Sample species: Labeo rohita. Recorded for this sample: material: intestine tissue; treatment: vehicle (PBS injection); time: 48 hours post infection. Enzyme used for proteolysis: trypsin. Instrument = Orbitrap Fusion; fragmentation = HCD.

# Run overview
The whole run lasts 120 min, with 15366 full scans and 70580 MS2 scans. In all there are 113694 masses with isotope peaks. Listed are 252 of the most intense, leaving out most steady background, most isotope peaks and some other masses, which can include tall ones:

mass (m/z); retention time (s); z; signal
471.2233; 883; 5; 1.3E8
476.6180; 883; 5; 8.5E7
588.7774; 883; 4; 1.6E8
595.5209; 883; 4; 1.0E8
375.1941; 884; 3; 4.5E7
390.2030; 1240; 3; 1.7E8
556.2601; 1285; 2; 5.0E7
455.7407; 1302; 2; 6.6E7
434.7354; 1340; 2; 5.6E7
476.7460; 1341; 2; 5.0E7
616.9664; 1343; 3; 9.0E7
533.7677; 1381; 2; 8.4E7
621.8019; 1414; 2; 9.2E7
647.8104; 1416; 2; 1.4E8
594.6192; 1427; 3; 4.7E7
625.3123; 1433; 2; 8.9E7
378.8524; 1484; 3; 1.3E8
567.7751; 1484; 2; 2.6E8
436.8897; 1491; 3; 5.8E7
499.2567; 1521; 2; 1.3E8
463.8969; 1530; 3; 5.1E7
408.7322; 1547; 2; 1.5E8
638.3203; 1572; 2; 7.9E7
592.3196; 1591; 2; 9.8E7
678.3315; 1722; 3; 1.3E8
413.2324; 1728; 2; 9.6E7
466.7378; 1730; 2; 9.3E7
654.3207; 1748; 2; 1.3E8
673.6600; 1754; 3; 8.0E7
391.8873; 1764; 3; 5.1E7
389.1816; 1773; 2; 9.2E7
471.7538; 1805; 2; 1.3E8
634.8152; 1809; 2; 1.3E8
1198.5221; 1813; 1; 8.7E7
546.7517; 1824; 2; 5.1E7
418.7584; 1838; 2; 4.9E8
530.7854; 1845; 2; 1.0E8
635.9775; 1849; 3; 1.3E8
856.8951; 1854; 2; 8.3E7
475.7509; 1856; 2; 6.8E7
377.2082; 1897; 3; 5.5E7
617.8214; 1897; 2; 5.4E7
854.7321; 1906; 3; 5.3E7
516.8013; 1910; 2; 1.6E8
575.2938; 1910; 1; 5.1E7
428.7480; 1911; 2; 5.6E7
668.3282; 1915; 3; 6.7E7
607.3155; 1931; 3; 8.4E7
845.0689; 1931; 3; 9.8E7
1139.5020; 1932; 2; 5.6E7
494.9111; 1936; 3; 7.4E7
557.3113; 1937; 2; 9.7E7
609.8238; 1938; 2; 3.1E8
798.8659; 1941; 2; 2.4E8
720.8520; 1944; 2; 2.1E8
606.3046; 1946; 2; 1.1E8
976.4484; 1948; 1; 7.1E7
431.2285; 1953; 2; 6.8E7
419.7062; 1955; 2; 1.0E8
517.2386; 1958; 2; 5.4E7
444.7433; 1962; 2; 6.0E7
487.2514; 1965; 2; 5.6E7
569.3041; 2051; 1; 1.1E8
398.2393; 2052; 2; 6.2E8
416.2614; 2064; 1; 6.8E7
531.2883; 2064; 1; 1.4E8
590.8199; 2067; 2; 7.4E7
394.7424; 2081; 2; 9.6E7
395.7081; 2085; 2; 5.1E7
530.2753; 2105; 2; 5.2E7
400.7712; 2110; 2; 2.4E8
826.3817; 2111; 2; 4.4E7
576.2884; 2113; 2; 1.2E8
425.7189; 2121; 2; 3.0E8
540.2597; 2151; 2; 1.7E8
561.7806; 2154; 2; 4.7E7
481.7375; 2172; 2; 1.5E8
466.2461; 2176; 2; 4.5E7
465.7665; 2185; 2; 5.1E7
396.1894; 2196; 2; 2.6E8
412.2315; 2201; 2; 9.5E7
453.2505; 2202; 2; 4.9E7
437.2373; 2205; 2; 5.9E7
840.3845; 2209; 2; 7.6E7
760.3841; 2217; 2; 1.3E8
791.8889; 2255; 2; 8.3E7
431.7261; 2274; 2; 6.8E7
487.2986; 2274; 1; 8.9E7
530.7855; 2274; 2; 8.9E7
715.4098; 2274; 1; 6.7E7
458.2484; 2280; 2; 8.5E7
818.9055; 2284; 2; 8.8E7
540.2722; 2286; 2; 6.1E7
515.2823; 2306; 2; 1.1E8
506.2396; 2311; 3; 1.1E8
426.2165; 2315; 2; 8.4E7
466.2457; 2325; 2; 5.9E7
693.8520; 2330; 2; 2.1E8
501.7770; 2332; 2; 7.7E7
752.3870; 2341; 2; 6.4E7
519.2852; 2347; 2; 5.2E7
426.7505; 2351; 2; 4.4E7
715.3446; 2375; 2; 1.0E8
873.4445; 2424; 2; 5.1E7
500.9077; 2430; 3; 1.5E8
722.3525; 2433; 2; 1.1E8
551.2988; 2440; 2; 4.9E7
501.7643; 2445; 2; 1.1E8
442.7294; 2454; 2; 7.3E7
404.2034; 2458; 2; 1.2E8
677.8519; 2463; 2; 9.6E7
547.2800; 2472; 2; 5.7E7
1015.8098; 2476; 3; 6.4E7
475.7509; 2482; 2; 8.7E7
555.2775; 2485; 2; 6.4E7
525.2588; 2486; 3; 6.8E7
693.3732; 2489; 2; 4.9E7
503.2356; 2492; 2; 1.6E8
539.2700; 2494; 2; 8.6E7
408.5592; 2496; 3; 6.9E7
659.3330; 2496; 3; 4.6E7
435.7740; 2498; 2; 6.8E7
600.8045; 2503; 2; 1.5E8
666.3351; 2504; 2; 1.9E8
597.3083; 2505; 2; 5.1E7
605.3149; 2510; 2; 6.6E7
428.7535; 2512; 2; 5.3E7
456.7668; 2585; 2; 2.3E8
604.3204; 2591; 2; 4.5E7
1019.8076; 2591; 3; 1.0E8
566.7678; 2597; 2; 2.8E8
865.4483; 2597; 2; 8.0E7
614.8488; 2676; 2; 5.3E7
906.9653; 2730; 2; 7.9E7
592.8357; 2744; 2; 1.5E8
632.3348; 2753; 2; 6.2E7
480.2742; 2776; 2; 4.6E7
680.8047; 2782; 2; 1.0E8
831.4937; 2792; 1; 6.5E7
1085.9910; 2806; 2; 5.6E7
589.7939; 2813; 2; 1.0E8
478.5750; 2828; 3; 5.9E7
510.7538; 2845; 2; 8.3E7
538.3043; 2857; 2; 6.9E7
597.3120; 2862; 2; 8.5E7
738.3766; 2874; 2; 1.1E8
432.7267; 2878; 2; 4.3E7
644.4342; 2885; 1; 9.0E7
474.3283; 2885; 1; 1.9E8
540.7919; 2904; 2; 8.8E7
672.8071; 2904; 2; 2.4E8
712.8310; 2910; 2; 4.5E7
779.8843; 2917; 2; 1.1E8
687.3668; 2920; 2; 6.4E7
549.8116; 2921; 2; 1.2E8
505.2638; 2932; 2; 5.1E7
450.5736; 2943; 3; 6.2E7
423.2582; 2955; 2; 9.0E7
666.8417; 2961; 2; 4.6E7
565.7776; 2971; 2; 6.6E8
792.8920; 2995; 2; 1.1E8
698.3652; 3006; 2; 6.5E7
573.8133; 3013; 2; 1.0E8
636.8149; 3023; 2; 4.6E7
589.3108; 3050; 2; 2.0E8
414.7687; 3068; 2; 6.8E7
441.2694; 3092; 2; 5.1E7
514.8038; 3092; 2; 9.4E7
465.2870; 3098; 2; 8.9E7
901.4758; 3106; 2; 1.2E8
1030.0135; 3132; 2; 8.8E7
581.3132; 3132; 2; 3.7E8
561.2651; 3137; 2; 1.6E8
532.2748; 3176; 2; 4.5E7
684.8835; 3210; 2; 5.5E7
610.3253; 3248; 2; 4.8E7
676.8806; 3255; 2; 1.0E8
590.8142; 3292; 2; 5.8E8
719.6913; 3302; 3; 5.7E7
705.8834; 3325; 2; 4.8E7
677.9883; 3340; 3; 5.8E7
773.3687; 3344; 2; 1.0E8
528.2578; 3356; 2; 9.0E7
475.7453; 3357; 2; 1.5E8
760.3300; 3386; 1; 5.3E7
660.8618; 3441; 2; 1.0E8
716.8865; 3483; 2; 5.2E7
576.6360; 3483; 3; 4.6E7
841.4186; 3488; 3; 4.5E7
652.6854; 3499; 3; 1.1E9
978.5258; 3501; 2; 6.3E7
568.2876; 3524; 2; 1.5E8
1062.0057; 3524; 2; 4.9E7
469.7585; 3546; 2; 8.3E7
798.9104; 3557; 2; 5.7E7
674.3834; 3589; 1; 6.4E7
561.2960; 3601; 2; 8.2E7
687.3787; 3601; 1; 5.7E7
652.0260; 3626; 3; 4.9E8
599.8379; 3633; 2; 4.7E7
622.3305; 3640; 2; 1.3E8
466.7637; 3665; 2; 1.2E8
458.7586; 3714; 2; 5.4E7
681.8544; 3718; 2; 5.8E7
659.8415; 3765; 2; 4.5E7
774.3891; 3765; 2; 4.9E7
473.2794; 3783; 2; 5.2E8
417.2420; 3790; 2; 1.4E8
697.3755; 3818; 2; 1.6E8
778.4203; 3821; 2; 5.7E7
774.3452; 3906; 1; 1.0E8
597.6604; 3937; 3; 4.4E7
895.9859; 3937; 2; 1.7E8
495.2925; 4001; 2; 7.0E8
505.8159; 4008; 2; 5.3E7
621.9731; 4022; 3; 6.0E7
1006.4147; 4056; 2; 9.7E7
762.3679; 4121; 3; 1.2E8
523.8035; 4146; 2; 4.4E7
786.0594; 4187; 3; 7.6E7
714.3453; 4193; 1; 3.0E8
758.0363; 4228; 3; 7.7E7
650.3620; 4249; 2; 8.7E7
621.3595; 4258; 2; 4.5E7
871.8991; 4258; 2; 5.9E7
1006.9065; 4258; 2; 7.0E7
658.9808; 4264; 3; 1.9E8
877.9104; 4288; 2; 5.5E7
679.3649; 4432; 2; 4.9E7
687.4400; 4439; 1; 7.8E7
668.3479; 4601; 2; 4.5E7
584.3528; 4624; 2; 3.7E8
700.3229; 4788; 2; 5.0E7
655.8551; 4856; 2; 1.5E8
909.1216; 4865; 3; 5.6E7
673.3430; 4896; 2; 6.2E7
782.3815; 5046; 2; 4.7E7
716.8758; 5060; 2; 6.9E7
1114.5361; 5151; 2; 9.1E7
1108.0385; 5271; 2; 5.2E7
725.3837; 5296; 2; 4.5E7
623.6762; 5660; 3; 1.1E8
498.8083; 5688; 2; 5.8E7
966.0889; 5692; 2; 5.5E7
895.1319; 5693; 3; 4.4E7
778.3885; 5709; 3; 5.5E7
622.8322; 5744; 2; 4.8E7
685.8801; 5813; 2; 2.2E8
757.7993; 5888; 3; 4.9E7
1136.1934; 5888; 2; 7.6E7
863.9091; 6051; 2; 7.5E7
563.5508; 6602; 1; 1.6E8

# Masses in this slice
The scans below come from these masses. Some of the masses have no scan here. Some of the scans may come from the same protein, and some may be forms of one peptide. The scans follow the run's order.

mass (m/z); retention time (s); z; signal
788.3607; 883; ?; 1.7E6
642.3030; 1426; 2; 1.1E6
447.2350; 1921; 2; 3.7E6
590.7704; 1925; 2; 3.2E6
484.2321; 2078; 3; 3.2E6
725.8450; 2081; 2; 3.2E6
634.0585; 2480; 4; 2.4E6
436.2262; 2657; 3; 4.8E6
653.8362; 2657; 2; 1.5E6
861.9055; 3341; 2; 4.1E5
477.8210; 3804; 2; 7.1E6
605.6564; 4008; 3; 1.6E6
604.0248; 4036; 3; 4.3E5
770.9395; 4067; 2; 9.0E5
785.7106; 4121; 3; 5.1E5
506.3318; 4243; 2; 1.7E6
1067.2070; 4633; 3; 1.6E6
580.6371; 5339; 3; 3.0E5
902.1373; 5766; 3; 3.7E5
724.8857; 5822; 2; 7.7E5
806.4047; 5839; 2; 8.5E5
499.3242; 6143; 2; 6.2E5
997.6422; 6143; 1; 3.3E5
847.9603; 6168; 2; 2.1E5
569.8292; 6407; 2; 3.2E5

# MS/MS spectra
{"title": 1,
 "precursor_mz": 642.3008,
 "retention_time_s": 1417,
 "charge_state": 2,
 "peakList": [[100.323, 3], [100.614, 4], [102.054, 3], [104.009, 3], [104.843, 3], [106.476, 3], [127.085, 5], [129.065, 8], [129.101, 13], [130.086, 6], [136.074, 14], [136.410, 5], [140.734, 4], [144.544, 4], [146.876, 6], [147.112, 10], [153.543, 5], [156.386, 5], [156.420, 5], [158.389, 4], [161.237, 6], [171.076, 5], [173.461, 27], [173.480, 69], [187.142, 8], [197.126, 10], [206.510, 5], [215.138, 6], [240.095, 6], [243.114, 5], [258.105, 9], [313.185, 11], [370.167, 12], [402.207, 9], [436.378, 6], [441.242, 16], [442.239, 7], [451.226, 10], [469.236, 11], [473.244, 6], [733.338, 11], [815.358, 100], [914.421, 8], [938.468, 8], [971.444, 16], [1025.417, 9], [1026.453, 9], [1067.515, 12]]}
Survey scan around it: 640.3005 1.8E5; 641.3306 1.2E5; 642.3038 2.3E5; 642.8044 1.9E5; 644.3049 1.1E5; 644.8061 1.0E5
Fragment matches:
102.054  imm E
129.101  y1-18
130.086  y1-17
136.074  imm Y
147.112  y1
370.167  b4
441.242  a5
451.226  b5-18
469.236  b5
815.358  y6
914.421  y7
Candidate peptides:
  TNGPVENDYFK 90%
From: Rhophilin-2 isoform X1 (ROHU_036831, A0A498MJ74)

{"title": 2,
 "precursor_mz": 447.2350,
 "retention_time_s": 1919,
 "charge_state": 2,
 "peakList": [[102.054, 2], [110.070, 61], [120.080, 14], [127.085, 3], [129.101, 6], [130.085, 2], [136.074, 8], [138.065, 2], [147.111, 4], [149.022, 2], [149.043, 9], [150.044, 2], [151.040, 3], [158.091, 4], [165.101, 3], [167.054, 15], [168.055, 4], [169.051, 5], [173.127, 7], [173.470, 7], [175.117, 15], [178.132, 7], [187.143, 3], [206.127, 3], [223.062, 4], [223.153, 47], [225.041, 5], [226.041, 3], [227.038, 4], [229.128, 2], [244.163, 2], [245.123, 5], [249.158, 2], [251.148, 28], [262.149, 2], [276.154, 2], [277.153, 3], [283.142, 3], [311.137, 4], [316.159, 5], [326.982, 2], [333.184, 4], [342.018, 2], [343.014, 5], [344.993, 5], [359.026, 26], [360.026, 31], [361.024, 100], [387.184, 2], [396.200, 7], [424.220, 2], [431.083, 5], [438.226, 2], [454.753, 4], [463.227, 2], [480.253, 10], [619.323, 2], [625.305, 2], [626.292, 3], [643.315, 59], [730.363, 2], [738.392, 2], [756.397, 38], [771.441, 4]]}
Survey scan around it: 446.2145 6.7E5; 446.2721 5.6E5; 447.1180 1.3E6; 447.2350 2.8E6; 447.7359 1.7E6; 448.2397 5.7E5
Fragment matches:
110.070  imm H
120.080  imm F
136.074  imm Y
158.091  y1-17
175.117  y1
223.153  a2
245.123  y2-17
249.158  LY-28 internal
251.148  b2
262.149  y2
277.153  LY internal
283.142  YF-28 internal
311.137  YF internal
316.159  y3-17
333.184  y3
396.200  b3-18
424.220  LYF internal
438.226  precursor-18(2+)
463.227  y4-17
480.253  y4
625.305  y5-18
626.292  y5-17
643.315  y5
738.392  y6-18
756.397  y6
Candidate peptides:
  HLYFASR 99%
From: Annexin (ROHU_034122, A0A498L6W7)

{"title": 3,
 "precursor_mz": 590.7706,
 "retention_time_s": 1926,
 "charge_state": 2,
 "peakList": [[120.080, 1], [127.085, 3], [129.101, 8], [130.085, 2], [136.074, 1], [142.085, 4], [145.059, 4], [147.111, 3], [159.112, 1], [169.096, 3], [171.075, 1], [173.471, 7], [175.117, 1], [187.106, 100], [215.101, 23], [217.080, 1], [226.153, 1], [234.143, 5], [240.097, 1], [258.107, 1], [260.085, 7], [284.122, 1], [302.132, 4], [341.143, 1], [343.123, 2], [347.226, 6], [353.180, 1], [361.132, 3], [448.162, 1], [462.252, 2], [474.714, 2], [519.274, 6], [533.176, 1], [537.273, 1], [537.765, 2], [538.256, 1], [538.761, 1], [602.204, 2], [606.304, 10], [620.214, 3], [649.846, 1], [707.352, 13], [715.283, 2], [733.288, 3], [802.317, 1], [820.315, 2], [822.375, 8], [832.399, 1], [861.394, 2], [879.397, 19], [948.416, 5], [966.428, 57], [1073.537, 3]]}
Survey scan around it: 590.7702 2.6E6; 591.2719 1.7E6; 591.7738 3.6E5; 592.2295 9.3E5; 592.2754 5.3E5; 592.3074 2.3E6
Fragment matches:
129.101  y1-18
130.085  y1-17
145.059  SG internal
147.111  y1
187.106  a2
215.101  b2
217.080  DT internal
234.143  y2
260.085  SGD internal
284.122  b3-18
302.132  b3
341.143  b4-18
347.226  y3
361.132  SGDT internal
462.252  y4
474.714  y10-18(2+)
519.274  y5
606.304  y6
707.352  y7
822.375  y8
861.394  y9-18
879.397  y9
948.416  y10-18
966.428  y10
Candidate peptides:
  DVSGDTSGDLSK 99%
From: Annexin (ROHU_034122, A0A498L6W7)

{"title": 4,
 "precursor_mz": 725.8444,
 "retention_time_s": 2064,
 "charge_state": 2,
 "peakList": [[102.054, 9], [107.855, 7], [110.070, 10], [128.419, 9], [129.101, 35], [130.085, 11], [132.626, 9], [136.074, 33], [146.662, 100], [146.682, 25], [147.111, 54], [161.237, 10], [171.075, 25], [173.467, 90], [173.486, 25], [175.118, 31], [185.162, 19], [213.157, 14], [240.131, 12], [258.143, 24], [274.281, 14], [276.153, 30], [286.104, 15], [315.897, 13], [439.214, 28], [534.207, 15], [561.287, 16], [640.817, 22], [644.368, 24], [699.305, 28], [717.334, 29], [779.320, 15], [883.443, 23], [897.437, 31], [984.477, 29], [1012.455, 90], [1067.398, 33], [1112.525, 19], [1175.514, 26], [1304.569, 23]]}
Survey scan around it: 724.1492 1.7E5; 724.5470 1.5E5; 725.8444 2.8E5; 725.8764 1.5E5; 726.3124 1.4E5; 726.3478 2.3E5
Fragment matches:
102.054  imm E
129.101  y1-18
130.085  y1-17
136.074  imm Y
147.111  y1
258.143  y2-18
276.153  y2
439.214  y3
699.305  b6
717.334  precursor-17(2+)
897.437  b8
1012.455  b9
1175.514  b10
1304.569  b11
Candidate peptides:
  RDEPSNVVDYEK 90%
From: Annexin (ROHU_034122, A0A498L6W7)

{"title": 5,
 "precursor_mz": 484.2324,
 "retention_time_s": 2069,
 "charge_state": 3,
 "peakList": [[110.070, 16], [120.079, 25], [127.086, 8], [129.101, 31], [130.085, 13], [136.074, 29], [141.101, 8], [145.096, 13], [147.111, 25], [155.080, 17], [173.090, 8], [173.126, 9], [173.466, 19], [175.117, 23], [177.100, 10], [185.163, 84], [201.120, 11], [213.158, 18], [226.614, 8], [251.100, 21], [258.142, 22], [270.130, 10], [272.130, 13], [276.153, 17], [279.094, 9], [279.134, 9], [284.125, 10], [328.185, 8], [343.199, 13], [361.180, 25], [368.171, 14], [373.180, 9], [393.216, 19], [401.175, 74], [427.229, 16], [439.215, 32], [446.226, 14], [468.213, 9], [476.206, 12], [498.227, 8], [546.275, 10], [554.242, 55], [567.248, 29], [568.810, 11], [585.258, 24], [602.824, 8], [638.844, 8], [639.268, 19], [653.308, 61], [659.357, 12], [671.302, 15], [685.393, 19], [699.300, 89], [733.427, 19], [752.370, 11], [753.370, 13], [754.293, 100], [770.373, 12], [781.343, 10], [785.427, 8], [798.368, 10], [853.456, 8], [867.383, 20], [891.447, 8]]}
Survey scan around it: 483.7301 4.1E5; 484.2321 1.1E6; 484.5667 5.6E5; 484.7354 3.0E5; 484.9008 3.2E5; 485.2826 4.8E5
Same neutral mass as scan 4, at another charge and at about the same time. Recurring here: that scan's b6, y1, y2 and y3.
Fragment matches:
129.101  y1-18
130.085  y1-17
136.074  imm Y
147.111  y1
251.100  DY-28 internal
258.142  y2-18
272.130  b2
276.153  y2
279.094  DY internal
284.125  b5-18(2+)
373.180  a3
401.175  b3
439.215  y3
498.227  b4
554.242  y4
567.248  b5-18
585.258  b5
653.308  y5
671.302  a6
699.300  b6
752.370  y6
770.373  a7
781.343  b7-17
798.368  b7
Candidate peptides:
  RDEPSNVVDYEK 99%
From: Annexin (ROHU_034122, A0A498L6W7)

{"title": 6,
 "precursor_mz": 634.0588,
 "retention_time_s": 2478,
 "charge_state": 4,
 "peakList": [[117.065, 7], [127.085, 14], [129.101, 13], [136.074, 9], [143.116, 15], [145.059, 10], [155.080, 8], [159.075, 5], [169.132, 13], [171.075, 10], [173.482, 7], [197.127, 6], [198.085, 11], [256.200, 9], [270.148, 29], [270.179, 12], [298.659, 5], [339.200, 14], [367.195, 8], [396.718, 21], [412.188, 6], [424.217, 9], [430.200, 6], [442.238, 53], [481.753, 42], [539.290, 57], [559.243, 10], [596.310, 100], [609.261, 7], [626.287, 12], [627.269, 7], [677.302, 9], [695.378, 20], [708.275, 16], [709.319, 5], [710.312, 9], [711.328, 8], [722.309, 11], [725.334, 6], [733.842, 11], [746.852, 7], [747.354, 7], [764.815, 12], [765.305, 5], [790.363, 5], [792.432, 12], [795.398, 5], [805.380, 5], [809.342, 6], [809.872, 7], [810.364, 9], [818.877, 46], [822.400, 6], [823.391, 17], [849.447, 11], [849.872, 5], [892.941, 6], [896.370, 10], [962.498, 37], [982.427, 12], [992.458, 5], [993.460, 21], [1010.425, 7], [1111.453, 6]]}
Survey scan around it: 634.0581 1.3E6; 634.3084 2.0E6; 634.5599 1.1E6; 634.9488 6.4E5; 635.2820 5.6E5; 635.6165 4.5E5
Fragment matches: -
Candidate peptides: unassigned

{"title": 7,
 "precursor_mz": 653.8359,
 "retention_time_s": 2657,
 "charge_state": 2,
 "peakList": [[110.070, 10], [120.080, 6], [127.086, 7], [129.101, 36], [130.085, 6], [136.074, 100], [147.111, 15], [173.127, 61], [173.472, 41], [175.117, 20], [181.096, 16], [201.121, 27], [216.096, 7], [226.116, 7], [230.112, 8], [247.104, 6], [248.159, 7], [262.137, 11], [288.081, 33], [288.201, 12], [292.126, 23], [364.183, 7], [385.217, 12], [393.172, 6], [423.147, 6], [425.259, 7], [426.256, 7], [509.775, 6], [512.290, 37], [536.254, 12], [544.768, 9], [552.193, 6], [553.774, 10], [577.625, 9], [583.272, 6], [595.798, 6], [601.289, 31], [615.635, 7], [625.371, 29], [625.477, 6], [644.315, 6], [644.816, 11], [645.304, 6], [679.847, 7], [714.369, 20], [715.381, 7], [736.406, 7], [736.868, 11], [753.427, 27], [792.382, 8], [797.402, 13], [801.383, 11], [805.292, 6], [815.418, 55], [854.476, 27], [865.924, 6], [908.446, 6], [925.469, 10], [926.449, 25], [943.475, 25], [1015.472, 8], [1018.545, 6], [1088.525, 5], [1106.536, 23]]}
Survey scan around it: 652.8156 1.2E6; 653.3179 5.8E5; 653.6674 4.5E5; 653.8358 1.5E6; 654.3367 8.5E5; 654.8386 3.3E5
Fragment matches:
110.070  imm H
129.101  y1-18
130.085  y1-17
136.074  imm Y
147.111  y1
173.127  a2
201.121  b2
230.112  QT internal
248.159  y2
292.126  YQ internal
364.183  b3
385.217  y3
393.172  YQT internal
544.768  y9-18(2+)
553.774  y9(2+)
583.272  y5-18
601.289  y5
714.369  y6
797.402  y7-18
815.418  y7
925.469  y8-18
926.449  y8-17
943.475  y8
1088.525  y9-18
1106.536  y9
Candidate peptides:
  SLYQTISEHTK 99%
From: Annexin (ROHU_034122, A0A498L6W7)

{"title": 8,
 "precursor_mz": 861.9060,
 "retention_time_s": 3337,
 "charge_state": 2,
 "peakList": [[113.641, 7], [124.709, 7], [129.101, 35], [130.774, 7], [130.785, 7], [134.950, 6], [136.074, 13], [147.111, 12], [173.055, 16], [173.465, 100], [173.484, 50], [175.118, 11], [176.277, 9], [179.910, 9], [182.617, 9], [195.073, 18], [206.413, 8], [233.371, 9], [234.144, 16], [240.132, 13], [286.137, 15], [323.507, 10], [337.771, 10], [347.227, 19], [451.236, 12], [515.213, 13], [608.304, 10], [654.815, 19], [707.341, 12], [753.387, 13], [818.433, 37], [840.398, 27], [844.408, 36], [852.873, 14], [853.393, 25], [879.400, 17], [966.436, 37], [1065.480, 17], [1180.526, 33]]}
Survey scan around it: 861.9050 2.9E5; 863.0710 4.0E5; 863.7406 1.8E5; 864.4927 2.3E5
Compared with scan 3, the neutral mass is about 542.27 Da heavier. Shared peaks include that scan's y1, y2, y3, y9 and y10. Shifted by that mass: that scan's b3 to 844.408 (b7 here).
Fragment matches:
129.101  y1-18
147.111  y1
173.055  b1
234.144  y2
286.137  b2
347.227  y3
654.815  y13(2+)
844.408  b7
853.393  precursor-17(2+)
879.400  y9
966.436  y10
1180.526  y12
Candidate peptides:
  (carb)-ELEKDVSGDTSGDLSK 85%
  anything else 15%
From: Annexin (ROHU_034122, A0A498L6W7)

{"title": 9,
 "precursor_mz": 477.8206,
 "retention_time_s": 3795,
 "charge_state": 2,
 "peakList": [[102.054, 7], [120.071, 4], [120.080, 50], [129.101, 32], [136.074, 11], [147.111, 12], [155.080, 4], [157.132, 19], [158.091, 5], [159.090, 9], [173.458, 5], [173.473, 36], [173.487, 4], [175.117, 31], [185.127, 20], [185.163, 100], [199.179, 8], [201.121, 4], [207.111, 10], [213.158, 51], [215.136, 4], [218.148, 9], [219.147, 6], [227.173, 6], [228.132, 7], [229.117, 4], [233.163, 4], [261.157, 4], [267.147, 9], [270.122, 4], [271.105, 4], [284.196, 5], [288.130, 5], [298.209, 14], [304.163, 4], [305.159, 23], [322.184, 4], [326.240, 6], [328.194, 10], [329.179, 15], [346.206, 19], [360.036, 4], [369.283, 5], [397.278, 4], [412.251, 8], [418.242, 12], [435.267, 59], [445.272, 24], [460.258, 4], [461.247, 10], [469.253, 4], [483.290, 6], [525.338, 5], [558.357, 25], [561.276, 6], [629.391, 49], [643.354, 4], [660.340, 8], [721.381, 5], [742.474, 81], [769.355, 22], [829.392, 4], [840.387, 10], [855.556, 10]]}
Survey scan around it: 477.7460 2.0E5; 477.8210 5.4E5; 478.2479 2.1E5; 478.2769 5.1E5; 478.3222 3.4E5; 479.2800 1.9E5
Fragment matches:
129.101  y1-18
147.111  y1
157.132  LA-28 internal
185.127  LA internal
185.163  a2
199.179  LL-28 internal
201.121  y2-17
213.158  b2
218.148  y2
227.173  LL internal
228.132  VQ internal
284.196  ALV internal
298.209  LLA internal
326.240  b3
328.194  y3-18
329.179  y3-17
346.206  y3
369.283  a4
397.278  b4
412.251  ALVQ internal
445.272  y4
558.357  y5
629.391  y6
742.474  y7
855.556  y8
Candidate peptides:
  VLLALVQAK 99%
From: Annexin (ROHU_034122, A0A498L6W7)

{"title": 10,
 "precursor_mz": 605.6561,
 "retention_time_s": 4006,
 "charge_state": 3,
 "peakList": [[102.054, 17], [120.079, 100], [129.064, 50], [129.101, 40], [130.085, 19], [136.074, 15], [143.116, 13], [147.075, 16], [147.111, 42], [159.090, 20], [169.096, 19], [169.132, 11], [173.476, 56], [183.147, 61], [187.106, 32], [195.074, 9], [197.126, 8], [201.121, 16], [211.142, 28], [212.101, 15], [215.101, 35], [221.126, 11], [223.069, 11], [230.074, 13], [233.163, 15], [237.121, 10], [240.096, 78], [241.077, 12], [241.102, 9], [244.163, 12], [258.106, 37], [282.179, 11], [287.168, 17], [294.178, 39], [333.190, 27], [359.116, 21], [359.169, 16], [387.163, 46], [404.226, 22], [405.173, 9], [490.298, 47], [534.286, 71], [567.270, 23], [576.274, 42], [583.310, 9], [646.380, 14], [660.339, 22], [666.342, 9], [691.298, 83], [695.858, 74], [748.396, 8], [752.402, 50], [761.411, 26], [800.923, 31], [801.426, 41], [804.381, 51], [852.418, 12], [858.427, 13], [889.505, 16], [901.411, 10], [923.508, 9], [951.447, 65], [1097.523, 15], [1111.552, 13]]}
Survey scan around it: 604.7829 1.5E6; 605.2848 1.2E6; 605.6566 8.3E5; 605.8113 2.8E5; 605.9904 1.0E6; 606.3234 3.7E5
Fragment matches:
102.054  imm E
120.079  imm F
129.101  y1-18
130.085  y1-17
147.111  y1
187.106  a2
197.126  y3(2+)
215.101  b2
282.179  PLA internal
294.178  y2
490.298  y4
534.286  y15(3+)
576.274  b11-18(2+)
646.380  y6
660.339  y12(2+)
695.858  y13(2+)
752.402  y14(2+)
761.411  y7
800.923  y15(2+)
801.426  y15(2+) 13C
889.505  y8
Candidate peptides:
  VDPLATEAEKDGVPVFK 99%
From: RNA helicase (ROHU_021878, A0A498N7N1)
Likely interfering peptide: EQFLDGDAWK/2 at m/z 604.78, with b2 258.106, y2 333.190, y3 404.226, b3 405.173, y6 691.298, y7 804.381, y8 951.447

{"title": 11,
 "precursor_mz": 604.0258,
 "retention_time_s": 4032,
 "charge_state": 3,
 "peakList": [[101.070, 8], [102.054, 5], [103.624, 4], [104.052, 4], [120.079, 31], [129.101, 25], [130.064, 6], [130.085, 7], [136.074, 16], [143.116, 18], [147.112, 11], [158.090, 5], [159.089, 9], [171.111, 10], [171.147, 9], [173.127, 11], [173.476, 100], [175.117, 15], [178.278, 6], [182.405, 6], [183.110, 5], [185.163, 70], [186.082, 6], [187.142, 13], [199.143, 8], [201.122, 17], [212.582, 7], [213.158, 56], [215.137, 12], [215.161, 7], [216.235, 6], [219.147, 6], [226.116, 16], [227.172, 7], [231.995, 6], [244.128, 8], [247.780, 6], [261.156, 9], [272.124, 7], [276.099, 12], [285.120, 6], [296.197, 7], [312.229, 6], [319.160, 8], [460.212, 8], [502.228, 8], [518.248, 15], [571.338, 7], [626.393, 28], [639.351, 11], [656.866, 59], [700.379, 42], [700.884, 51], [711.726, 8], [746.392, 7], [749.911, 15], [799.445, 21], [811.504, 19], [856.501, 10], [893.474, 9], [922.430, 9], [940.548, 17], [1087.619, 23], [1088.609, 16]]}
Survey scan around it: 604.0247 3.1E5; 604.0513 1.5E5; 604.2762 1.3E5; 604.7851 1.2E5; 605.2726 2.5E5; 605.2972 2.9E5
Fragment matches:
101.070  imm Q
102.054  imm E
120.079  imm F
158.090  y1-17
171.147  VV-28 internal
175.117  y1
185.163  a2
199.143  VV internal
213.158  b2
226.116  PQ internal
227.172  LL internal
312.229  b3
460.212  SPQF internal
502.228  PQFE internal
626.393  y5
656.866  y11(2+)
700.379  y12(2+)
700.884  y12(2+) 13C
749.911  y13(2+)
799.445  y14(2+)
811.504  y7
940.548  y8
1087.619  y9
Candidate peptides:
  VLVVSPQFEGKPLLQR 99%
From: BolA-like protein 2 (H4Q32_001188, A0ABQ8MHN8)

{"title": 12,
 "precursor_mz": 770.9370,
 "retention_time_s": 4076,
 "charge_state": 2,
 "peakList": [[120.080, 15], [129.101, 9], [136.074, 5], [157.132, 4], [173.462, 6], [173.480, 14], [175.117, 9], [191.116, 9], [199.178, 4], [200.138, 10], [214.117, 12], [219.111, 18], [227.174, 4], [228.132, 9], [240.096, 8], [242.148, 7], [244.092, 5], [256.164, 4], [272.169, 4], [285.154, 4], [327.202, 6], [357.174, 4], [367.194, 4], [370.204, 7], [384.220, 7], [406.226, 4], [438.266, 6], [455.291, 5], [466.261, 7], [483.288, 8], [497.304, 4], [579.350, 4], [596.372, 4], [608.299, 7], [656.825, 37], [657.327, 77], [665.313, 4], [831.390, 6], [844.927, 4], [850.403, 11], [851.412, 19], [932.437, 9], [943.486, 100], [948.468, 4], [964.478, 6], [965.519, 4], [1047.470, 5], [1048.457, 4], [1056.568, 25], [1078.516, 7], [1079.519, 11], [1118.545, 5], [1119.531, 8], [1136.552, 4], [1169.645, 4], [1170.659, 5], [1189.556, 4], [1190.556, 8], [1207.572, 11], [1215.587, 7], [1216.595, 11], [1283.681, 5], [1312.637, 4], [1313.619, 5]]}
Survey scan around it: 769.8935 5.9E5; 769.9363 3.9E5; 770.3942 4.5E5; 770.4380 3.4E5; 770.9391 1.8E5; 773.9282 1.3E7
Fragment matches:
129.101  a2
175.117  y1
256.164  b3
285.154  VGQ internal
327.202  VNI internal
370.204  b4
384.220  VVGQ internal
438.266  NILP internal
455.291  a5
466.261  b5-17
483.288  b5
579.350  b6-17
596.372  b6
943.486  y10
1056.568  y11
1169.645  y12
1283.681  y13
Candidate peptides:
  GVVNILPGSGSVVGQR selected as M+2 60%
  anything else 40%
From: RNA helicase (ROHU_021878, A0A498N7N1), if the peptide is right

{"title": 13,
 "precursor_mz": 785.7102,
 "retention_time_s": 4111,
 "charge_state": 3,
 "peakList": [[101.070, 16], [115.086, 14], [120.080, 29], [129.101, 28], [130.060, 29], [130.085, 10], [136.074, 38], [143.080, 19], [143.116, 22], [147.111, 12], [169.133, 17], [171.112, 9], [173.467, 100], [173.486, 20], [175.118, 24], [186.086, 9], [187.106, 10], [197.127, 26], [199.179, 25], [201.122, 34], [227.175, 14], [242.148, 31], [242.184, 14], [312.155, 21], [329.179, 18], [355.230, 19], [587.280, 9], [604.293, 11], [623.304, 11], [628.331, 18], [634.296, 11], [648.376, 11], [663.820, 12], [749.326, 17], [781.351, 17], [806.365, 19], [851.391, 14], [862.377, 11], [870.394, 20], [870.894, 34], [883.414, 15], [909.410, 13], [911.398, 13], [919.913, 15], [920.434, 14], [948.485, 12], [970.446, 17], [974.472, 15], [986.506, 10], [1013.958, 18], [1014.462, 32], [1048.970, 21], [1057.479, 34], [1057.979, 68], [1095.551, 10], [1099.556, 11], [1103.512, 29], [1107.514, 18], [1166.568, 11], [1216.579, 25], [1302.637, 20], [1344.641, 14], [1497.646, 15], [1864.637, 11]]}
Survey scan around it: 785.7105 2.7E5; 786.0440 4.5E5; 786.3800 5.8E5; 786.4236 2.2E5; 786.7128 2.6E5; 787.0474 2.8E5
Fragment matches:
101.070  imm Q
115.086  a2
120.080  imm F
143.080  b2
175.118  y1
242.148  b3
329.179  b4
634.296  y5
749.326  y12(2+)
781.351  y6
870.394  y14(2+)
870.894  y14(2+) 13C
909.410  y7
911.398  y15-17(2+)
919.913  y15(2+)
970.446  y16(2+)
1013.958  y17(2+)
1014.462  y17(2+) 13C
1048.970  y18-17(2+)
1057.479  y18(2+)
1057.979  y18(2+) 13C
1166.568  y9
1497.646  y12
Candidate peptides:
  AAVSSTVELSEDEKQFAEQMR 99%
From: RNA helicase (ROHU_021878, A0A498N7N1)

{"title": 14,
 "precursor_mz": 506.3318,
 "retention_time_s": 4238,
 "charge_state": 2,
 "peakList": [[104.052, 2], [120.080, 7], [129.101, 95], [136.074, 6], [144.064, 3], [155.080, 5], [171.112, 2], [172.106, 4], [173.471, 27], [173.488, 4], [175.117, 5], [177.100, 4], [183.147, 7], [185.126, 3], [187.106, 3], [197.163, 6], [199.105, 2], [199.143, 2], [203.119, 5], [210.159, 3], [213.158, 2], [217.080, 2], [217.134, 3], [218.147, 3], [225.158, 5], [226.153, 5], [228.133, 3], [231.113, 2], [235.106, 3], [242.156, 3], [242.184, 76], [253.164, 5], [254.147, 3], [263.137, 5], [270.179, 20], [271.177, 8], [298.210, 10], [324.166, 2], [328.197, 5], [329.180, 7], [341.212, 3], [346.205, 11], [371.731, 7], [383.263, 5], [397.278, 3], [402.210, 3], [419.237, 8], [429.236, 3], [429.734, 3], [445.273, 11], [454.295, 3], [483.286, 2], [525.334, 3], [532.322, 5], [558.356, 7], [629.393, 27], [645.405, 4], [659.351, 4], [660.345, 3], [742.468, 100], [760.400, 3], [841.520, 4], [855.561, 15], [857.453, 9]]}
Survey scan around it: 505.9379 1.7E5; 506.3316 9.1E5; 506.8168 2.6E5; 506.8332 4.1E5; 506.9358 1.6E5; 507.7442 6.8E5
Compared with scan 9, this peptide measures about 57.02 Da heavier. Recurring here: that scan's y2, y3, y4, y5, y6, y7 and y8. Moved by the same mass: that scan's b2 to 270.179, b3 to 383.263, b4 to 454.295.
Fragment matches:
129.101  a1
185.126  LA internal
213.158  LV internal
218.147  y2
228.133  VQ internal
242.184  a2
270.179  b2
298.210  LLA internal
328.197  y3-18
329.180  y3-17
341.212  LVQ internal
346.205  y3
383.263  b3
397.278  LALV internal
445.273  y4
454.295  b4
558.356  y5
629.393  y6
742.468  y7
855.561  y8
Candidate peptides:
  (cam)-VLLALVQAK 85%
  anything else 15%
From: Annexin (ROHU_034122, A0A498L6W7)

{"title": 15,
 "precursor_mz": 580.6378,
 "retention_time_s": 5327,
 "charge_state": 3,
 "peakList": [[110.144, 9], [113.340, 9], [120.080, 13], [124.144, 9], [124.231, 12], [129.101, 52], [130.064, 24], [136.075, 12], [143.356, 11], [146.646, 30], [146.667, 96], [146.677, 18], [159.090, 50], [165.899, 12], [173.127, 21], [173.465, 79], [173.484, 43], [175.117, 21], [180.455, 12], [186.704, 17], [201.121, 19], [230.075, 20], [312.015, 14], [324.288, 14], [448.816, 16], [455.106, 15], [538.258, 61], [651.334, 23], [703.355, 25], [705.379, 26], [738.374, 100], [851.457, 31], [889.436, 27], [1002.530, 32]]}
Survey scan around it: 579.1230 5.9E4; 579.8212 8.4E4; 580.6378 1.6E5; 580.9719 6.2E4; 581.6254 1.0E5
Fragment matches:
120.080  imm F
159.090  imm W
175.117  y1
538.258  y4
651.334  y5
703.355  b7
738.374  y6
851.457  y7
889.436  b8
1002.530  b9
Candidate peptides:
  KGTDVTTWISIFSER 90%
From: Annexin (ROHU_034122, A0A498L6W7)

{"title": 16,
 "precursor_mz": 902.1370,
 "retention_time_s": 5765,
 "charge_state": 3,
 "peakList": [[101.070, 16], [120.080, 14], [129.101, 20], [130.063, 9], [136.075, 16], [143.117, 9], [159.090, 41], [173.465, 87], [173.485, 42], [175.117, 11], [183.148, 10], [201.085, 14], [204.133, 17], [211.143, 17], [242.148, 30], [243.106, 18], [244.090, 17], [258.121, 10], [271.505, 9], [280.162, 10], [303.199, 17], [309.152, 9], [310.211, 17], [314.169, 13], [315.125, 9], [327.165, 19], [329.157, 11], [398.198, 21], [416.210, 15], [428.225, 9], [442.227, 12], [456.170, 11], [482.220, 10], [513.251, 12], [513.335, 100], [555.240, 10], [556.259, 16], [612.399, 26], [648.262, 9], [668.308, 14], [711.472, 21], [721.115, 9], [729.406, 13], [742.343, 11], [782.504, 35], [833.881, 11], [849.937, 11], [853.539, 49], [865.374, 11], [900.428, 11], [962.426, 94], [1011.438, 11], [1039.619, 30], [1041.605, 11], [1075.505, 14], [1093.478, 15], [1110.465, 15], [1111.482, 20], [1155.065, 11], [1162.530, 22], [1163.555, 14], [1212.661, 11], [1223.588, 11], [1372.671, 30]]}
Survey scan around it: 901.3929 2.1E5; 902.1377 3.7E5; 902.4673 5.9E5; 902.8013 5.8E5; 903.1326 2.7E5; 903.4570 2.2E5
Fragment matches:
101.070  imm Q
129.101  y1-18
159.090  imm W
201.085  b2
204.133  y2
242.148  AAV internal
303.199  y3
310.211  VPL internal
314.169  b3
315.125  DQA internal
329.157  AWA internal
428.225  WAAV internal
442.227  b4
456.170  PNDE internal
513.335  y5
555.240  PNDEV internal
556.259  b5
612.399  y6
711.472  y7
782.504  y8
853.539  y9
865.374  b8-17
1011.438  b9
1039.619  y10
1093.478  b10-17
1223.588  b11
Candidate peptides:
  EAIQNPNDEVLQDQAWAAVVPLVGK 99%
From: FAM49B (ROHU_019421, A0A498N1Q0)

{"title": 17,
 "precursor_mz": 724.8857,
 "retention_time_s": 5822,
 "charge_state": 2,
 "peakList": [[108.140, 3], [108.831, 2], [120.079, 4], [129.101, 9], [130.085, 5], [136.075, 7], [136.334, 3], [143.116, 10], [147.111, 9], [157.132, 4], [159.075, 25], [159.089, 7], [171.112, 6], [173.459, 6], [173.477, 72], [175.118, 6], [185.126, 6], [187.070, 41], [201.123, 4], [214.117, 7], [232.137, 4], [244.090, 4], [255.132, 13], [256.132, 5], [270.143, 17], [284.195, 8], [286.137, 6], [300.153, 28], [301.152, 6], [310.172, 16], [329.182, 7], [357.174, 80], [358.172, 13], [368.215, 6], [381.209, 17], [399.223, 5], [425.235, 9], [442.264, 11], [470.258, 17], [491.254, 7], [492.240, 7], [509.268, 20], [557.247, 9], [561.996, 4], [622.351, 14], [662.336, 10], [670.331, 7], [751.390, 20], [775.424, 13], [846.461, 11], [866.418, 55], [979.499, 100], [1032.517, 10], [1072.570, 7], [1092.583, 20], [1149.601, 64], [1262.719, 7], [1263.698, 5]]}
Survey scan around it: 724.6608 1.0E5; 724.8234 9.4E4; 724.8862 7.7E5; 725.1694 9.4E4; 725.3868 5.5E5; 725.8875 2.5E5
Fragment matches:
129.101  y1-18
130.085  y1-17
136.075  imm Y
143.116  LG-28 internal
147.111  y1
157.132  AL-28 internal
159.075  a2
171.112  LG internal
185.126  AL internal
187.070  b2
284.195  LGI internal
300.153  b3
310.172  y2
357.174  b4
381.209  y3
399.223  GILD internal
442.264  a5
470.258  b5
491.254  y4-18
492.240  y4-17
509.268  y4
622.351  y5
751.390  y6
866.418  y7
979.499  y8
1092.583  y9
1149.601  y10
Candidate peptides:
  DALGILDELQAYK 99%
From: FAM49B (ROHU_019421, A0A498N1Q0)

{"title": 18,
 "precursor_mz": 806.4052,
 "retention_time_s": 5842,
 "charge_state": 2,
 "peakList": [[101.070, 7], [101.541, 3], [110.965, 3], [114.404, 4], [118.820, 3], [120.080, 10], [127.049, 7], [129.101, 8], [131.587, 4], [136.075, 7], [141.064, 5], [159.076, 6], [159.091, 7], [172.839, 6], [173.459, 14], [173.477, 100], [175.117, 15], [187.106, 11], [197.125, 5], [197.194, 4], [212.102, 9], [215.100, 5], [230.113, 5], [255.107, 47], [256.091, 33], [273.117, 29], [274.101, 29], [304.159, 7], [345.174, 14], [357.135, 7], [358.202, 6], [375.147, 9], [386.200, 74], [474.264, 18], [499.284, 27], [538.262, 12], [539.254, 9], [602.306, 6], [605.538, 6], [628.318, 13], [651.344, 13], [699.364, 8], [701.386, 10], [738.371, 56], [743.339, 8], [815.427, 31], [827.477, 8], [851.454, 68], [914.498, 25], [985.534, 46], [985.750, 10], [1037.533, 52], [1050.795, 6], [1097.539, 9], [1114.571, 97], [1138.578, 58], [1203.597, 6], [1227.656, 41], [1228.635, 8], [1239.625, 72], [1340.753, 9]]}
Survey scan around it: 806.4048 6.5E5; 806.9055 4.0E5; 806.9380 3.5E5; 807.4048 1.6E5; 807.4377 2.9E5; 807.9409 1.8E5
Against scan 15, this peptide measures about 128.10 Da lighter. Shared peaks include scan 15's y1, y4, y5, y6 and y7.
Fragment matches:
120.080  imm F
141.064  b2-18
159.076  b2
159.091  imm W
175.117  y1
256.091  b3-18
274.101  b3
304.159  y2
538.262  y4
651.344  y5
738.371  y6
851.454  y7
1037.533  y8
1138.578  y9
1203.597  b11-18
1239.625  y10
Candidate peptides:
  GTDVTTWISIFSER 99%
From: Annexin (ROHU_034122, A0A498L6W7)

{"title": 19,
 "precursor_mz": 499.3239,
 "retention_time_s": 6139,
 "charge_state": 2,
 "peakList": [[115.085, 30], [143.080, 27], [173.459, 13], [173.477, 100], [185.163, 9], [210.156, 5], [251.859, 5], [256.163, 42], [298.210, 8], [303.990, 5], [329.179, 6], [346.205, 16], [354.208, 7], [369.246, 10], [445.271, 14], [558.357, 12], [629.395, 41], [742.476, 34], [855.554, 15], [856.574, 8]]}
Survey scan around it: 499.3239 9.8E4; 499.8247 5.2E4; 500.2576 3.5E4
Compared with scan 14, this peptide measures about 14.02 Da lighter. Recurring here: scan 14's y3, y4, y5, y6, y7 and y8. Shifted by that mass: scan 14's b2 to 256.163, b3 to 369.246.
Fragment matches:
115.085  a1
143.080  b1
256.163  b2
298.210  LLA internal
329.179  y3-17
346.205  y3
369.246  b3
445.271  y4
558.357  y5
629.395  y6
742.476  y7
855.554  y8
Candidate peptides:
  (carb)-VLLALVQAK 85%
  anything else 15%
From: Annexin (ROHU_034122, A0A498L6W7)

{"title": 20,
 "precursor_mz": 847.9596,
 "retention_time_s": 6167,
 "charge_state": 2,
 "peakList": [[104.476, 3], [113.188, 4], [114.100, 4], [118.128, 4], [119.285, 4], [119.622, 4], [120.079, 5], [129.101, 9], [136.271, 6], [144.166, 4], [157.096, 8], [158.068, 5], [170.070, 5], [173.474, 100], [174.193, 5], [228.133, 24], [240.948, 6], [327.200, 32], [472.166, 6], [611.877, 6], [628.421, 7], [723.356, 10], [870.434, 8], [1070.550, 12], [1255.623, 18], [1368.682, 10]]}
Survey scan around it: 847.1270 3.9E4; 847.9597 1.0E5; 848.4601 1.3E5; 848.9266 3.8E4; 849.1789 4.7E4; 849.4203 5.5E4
Fragment matches:
120.079  imm F
129.101  a1
157.096  b1
228.133  b2
327.200  b3
723.356  y6
870.434  y7
1070.550  y9
1255.623  y11
Candidate peptides:
  (carb)-IAVIGQSLFGQEVYK 85%
  anything else 15%
From: RNA helicase (ROHU_021878, A0A498N7N1)

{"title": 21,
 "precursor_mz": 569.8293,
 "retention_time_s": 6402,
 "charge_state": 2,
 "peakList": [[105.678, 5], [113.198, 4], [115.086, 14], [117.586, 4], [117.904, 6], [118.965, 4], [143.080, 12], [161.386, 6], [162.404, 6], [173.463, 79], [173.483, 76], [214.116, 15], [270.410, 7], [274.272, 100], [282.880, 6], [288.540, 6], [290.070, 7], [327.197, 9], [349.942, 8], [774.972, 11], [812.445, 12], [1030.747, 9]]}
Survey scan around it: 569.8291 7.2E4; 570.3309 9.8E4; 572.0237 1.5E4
Fragment matches:
115.086  a1
143.080  b1
214.116  b2
327.197  b3
812.445  y6
Candidate peptides:
  (carb)-VAIYELLFK 25%
  anything else 75%
From: 40S ribosomal S10 (ROHU_034367, A0A498LD02), if the peptide is right

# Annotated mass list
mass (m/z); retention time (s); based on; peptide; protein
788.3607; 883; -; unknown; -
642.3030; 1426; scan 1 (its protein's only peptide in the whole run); TNGPVENDYFK; Rhophilin-2 isoform X1 (A0A498MJ74) (rests on one peptide)
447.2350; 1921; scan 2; HLYFASR; Annexin (A0A498L6W7)
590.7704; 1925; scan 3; DVSGDTSGDLSK; Annexin (A0A498L6W7)
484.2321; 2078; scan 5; RDEPSNVVDYEK; Annexin (A0A498L6W7)
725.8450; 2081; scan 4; RDEPSNVVDYEK; Annexin (A0A498L6W7)
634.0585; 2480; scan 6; unknown; -
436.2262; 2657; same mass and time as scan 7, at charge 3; SLYQTISEHTK; Annexin (A0A498L6W7)
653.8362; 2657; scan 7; SLYQTISEHTK; Annexin (A0A498L6W7)
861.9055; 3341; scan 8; (carb)-ELEKDVSGDTSGDLSK; Annexin (A0A498L6W7)
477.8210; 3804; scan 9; VLLALVQAK; Annexin (A0A498L6W7)
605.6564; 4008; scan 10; VDPLATEAEKDGVPVFK; RNA helicase (A0A498N7N1)
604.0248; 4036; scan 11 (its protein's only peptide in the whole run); VLVVSPQFEGKPLLQR; BolA-like protein 2 (A0ABQ8MHN8) (rests on one peptide)
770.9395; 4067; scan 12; GVVNILPGSGSVVGQR selected as M+2 (uncertain); RNA helicase (A0A498N7N1), if the peptide is right
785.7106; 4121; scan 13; AAVSSTVELSEDEKQFAEQMR; RNA helicase (A0A498N7N1)
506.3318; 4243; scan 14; (cam)-VLLALVQAK; Annexin (A0A498L6W7)
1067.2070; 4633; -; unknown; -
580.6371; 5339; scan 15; KGTDVTTWISIFSER; Annexin (A0A498L6W7)
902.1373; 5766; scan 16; EAIQNPNDEVLQDQAWAAVVPLVGK; FAM49B (A0A498N1Q0)
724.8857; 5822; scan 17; DALGILDELQAYK; FAM49B (A0A498N1Q0)
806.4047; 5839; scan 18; GTDVTTWISIFSER; Annexin (A0A498L6W7)
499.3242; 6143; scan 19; (carb)-VLLALVQAK; Annexin (A0A498L6W7)
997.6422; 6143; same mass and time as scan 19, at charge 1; (carb)-VLLALVQAK; Annexin (A0A498L6W7)
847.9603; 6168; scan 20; (carb)-IAVIGQSLFGQEVYK; RNA helicase (A0A498N7N1)
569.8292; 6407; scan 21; (carb)-VAIYELLFK (only a guess); 40S ribosomal S10 (A0A498LD02), if the peptide is right

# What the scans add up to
- Scans 2, 3, 4, 5, 7, 8, 9, 14, 15, 18 and 19: 8 peptides of Annexin (ROHU_034122, A0A498L6W7). These scans cover residues 153-189, 205-219, 266-272 and 313-323 of its 338 residues.
- Scans 10, 13 and 20: 3 peptides of RNA helicase (ROHU_021878, A0A498N7N1). These scans cover residues 35-49, 71-87 and 194-214 of its 1368 residues. Scan 12 may belong here too.
- Scans 16 and 17: 2 peptides of FAM49B (ROHU_019421, A0A498N1Q0). These scans cover residues 54-66 and 74-98 of its 454 residues.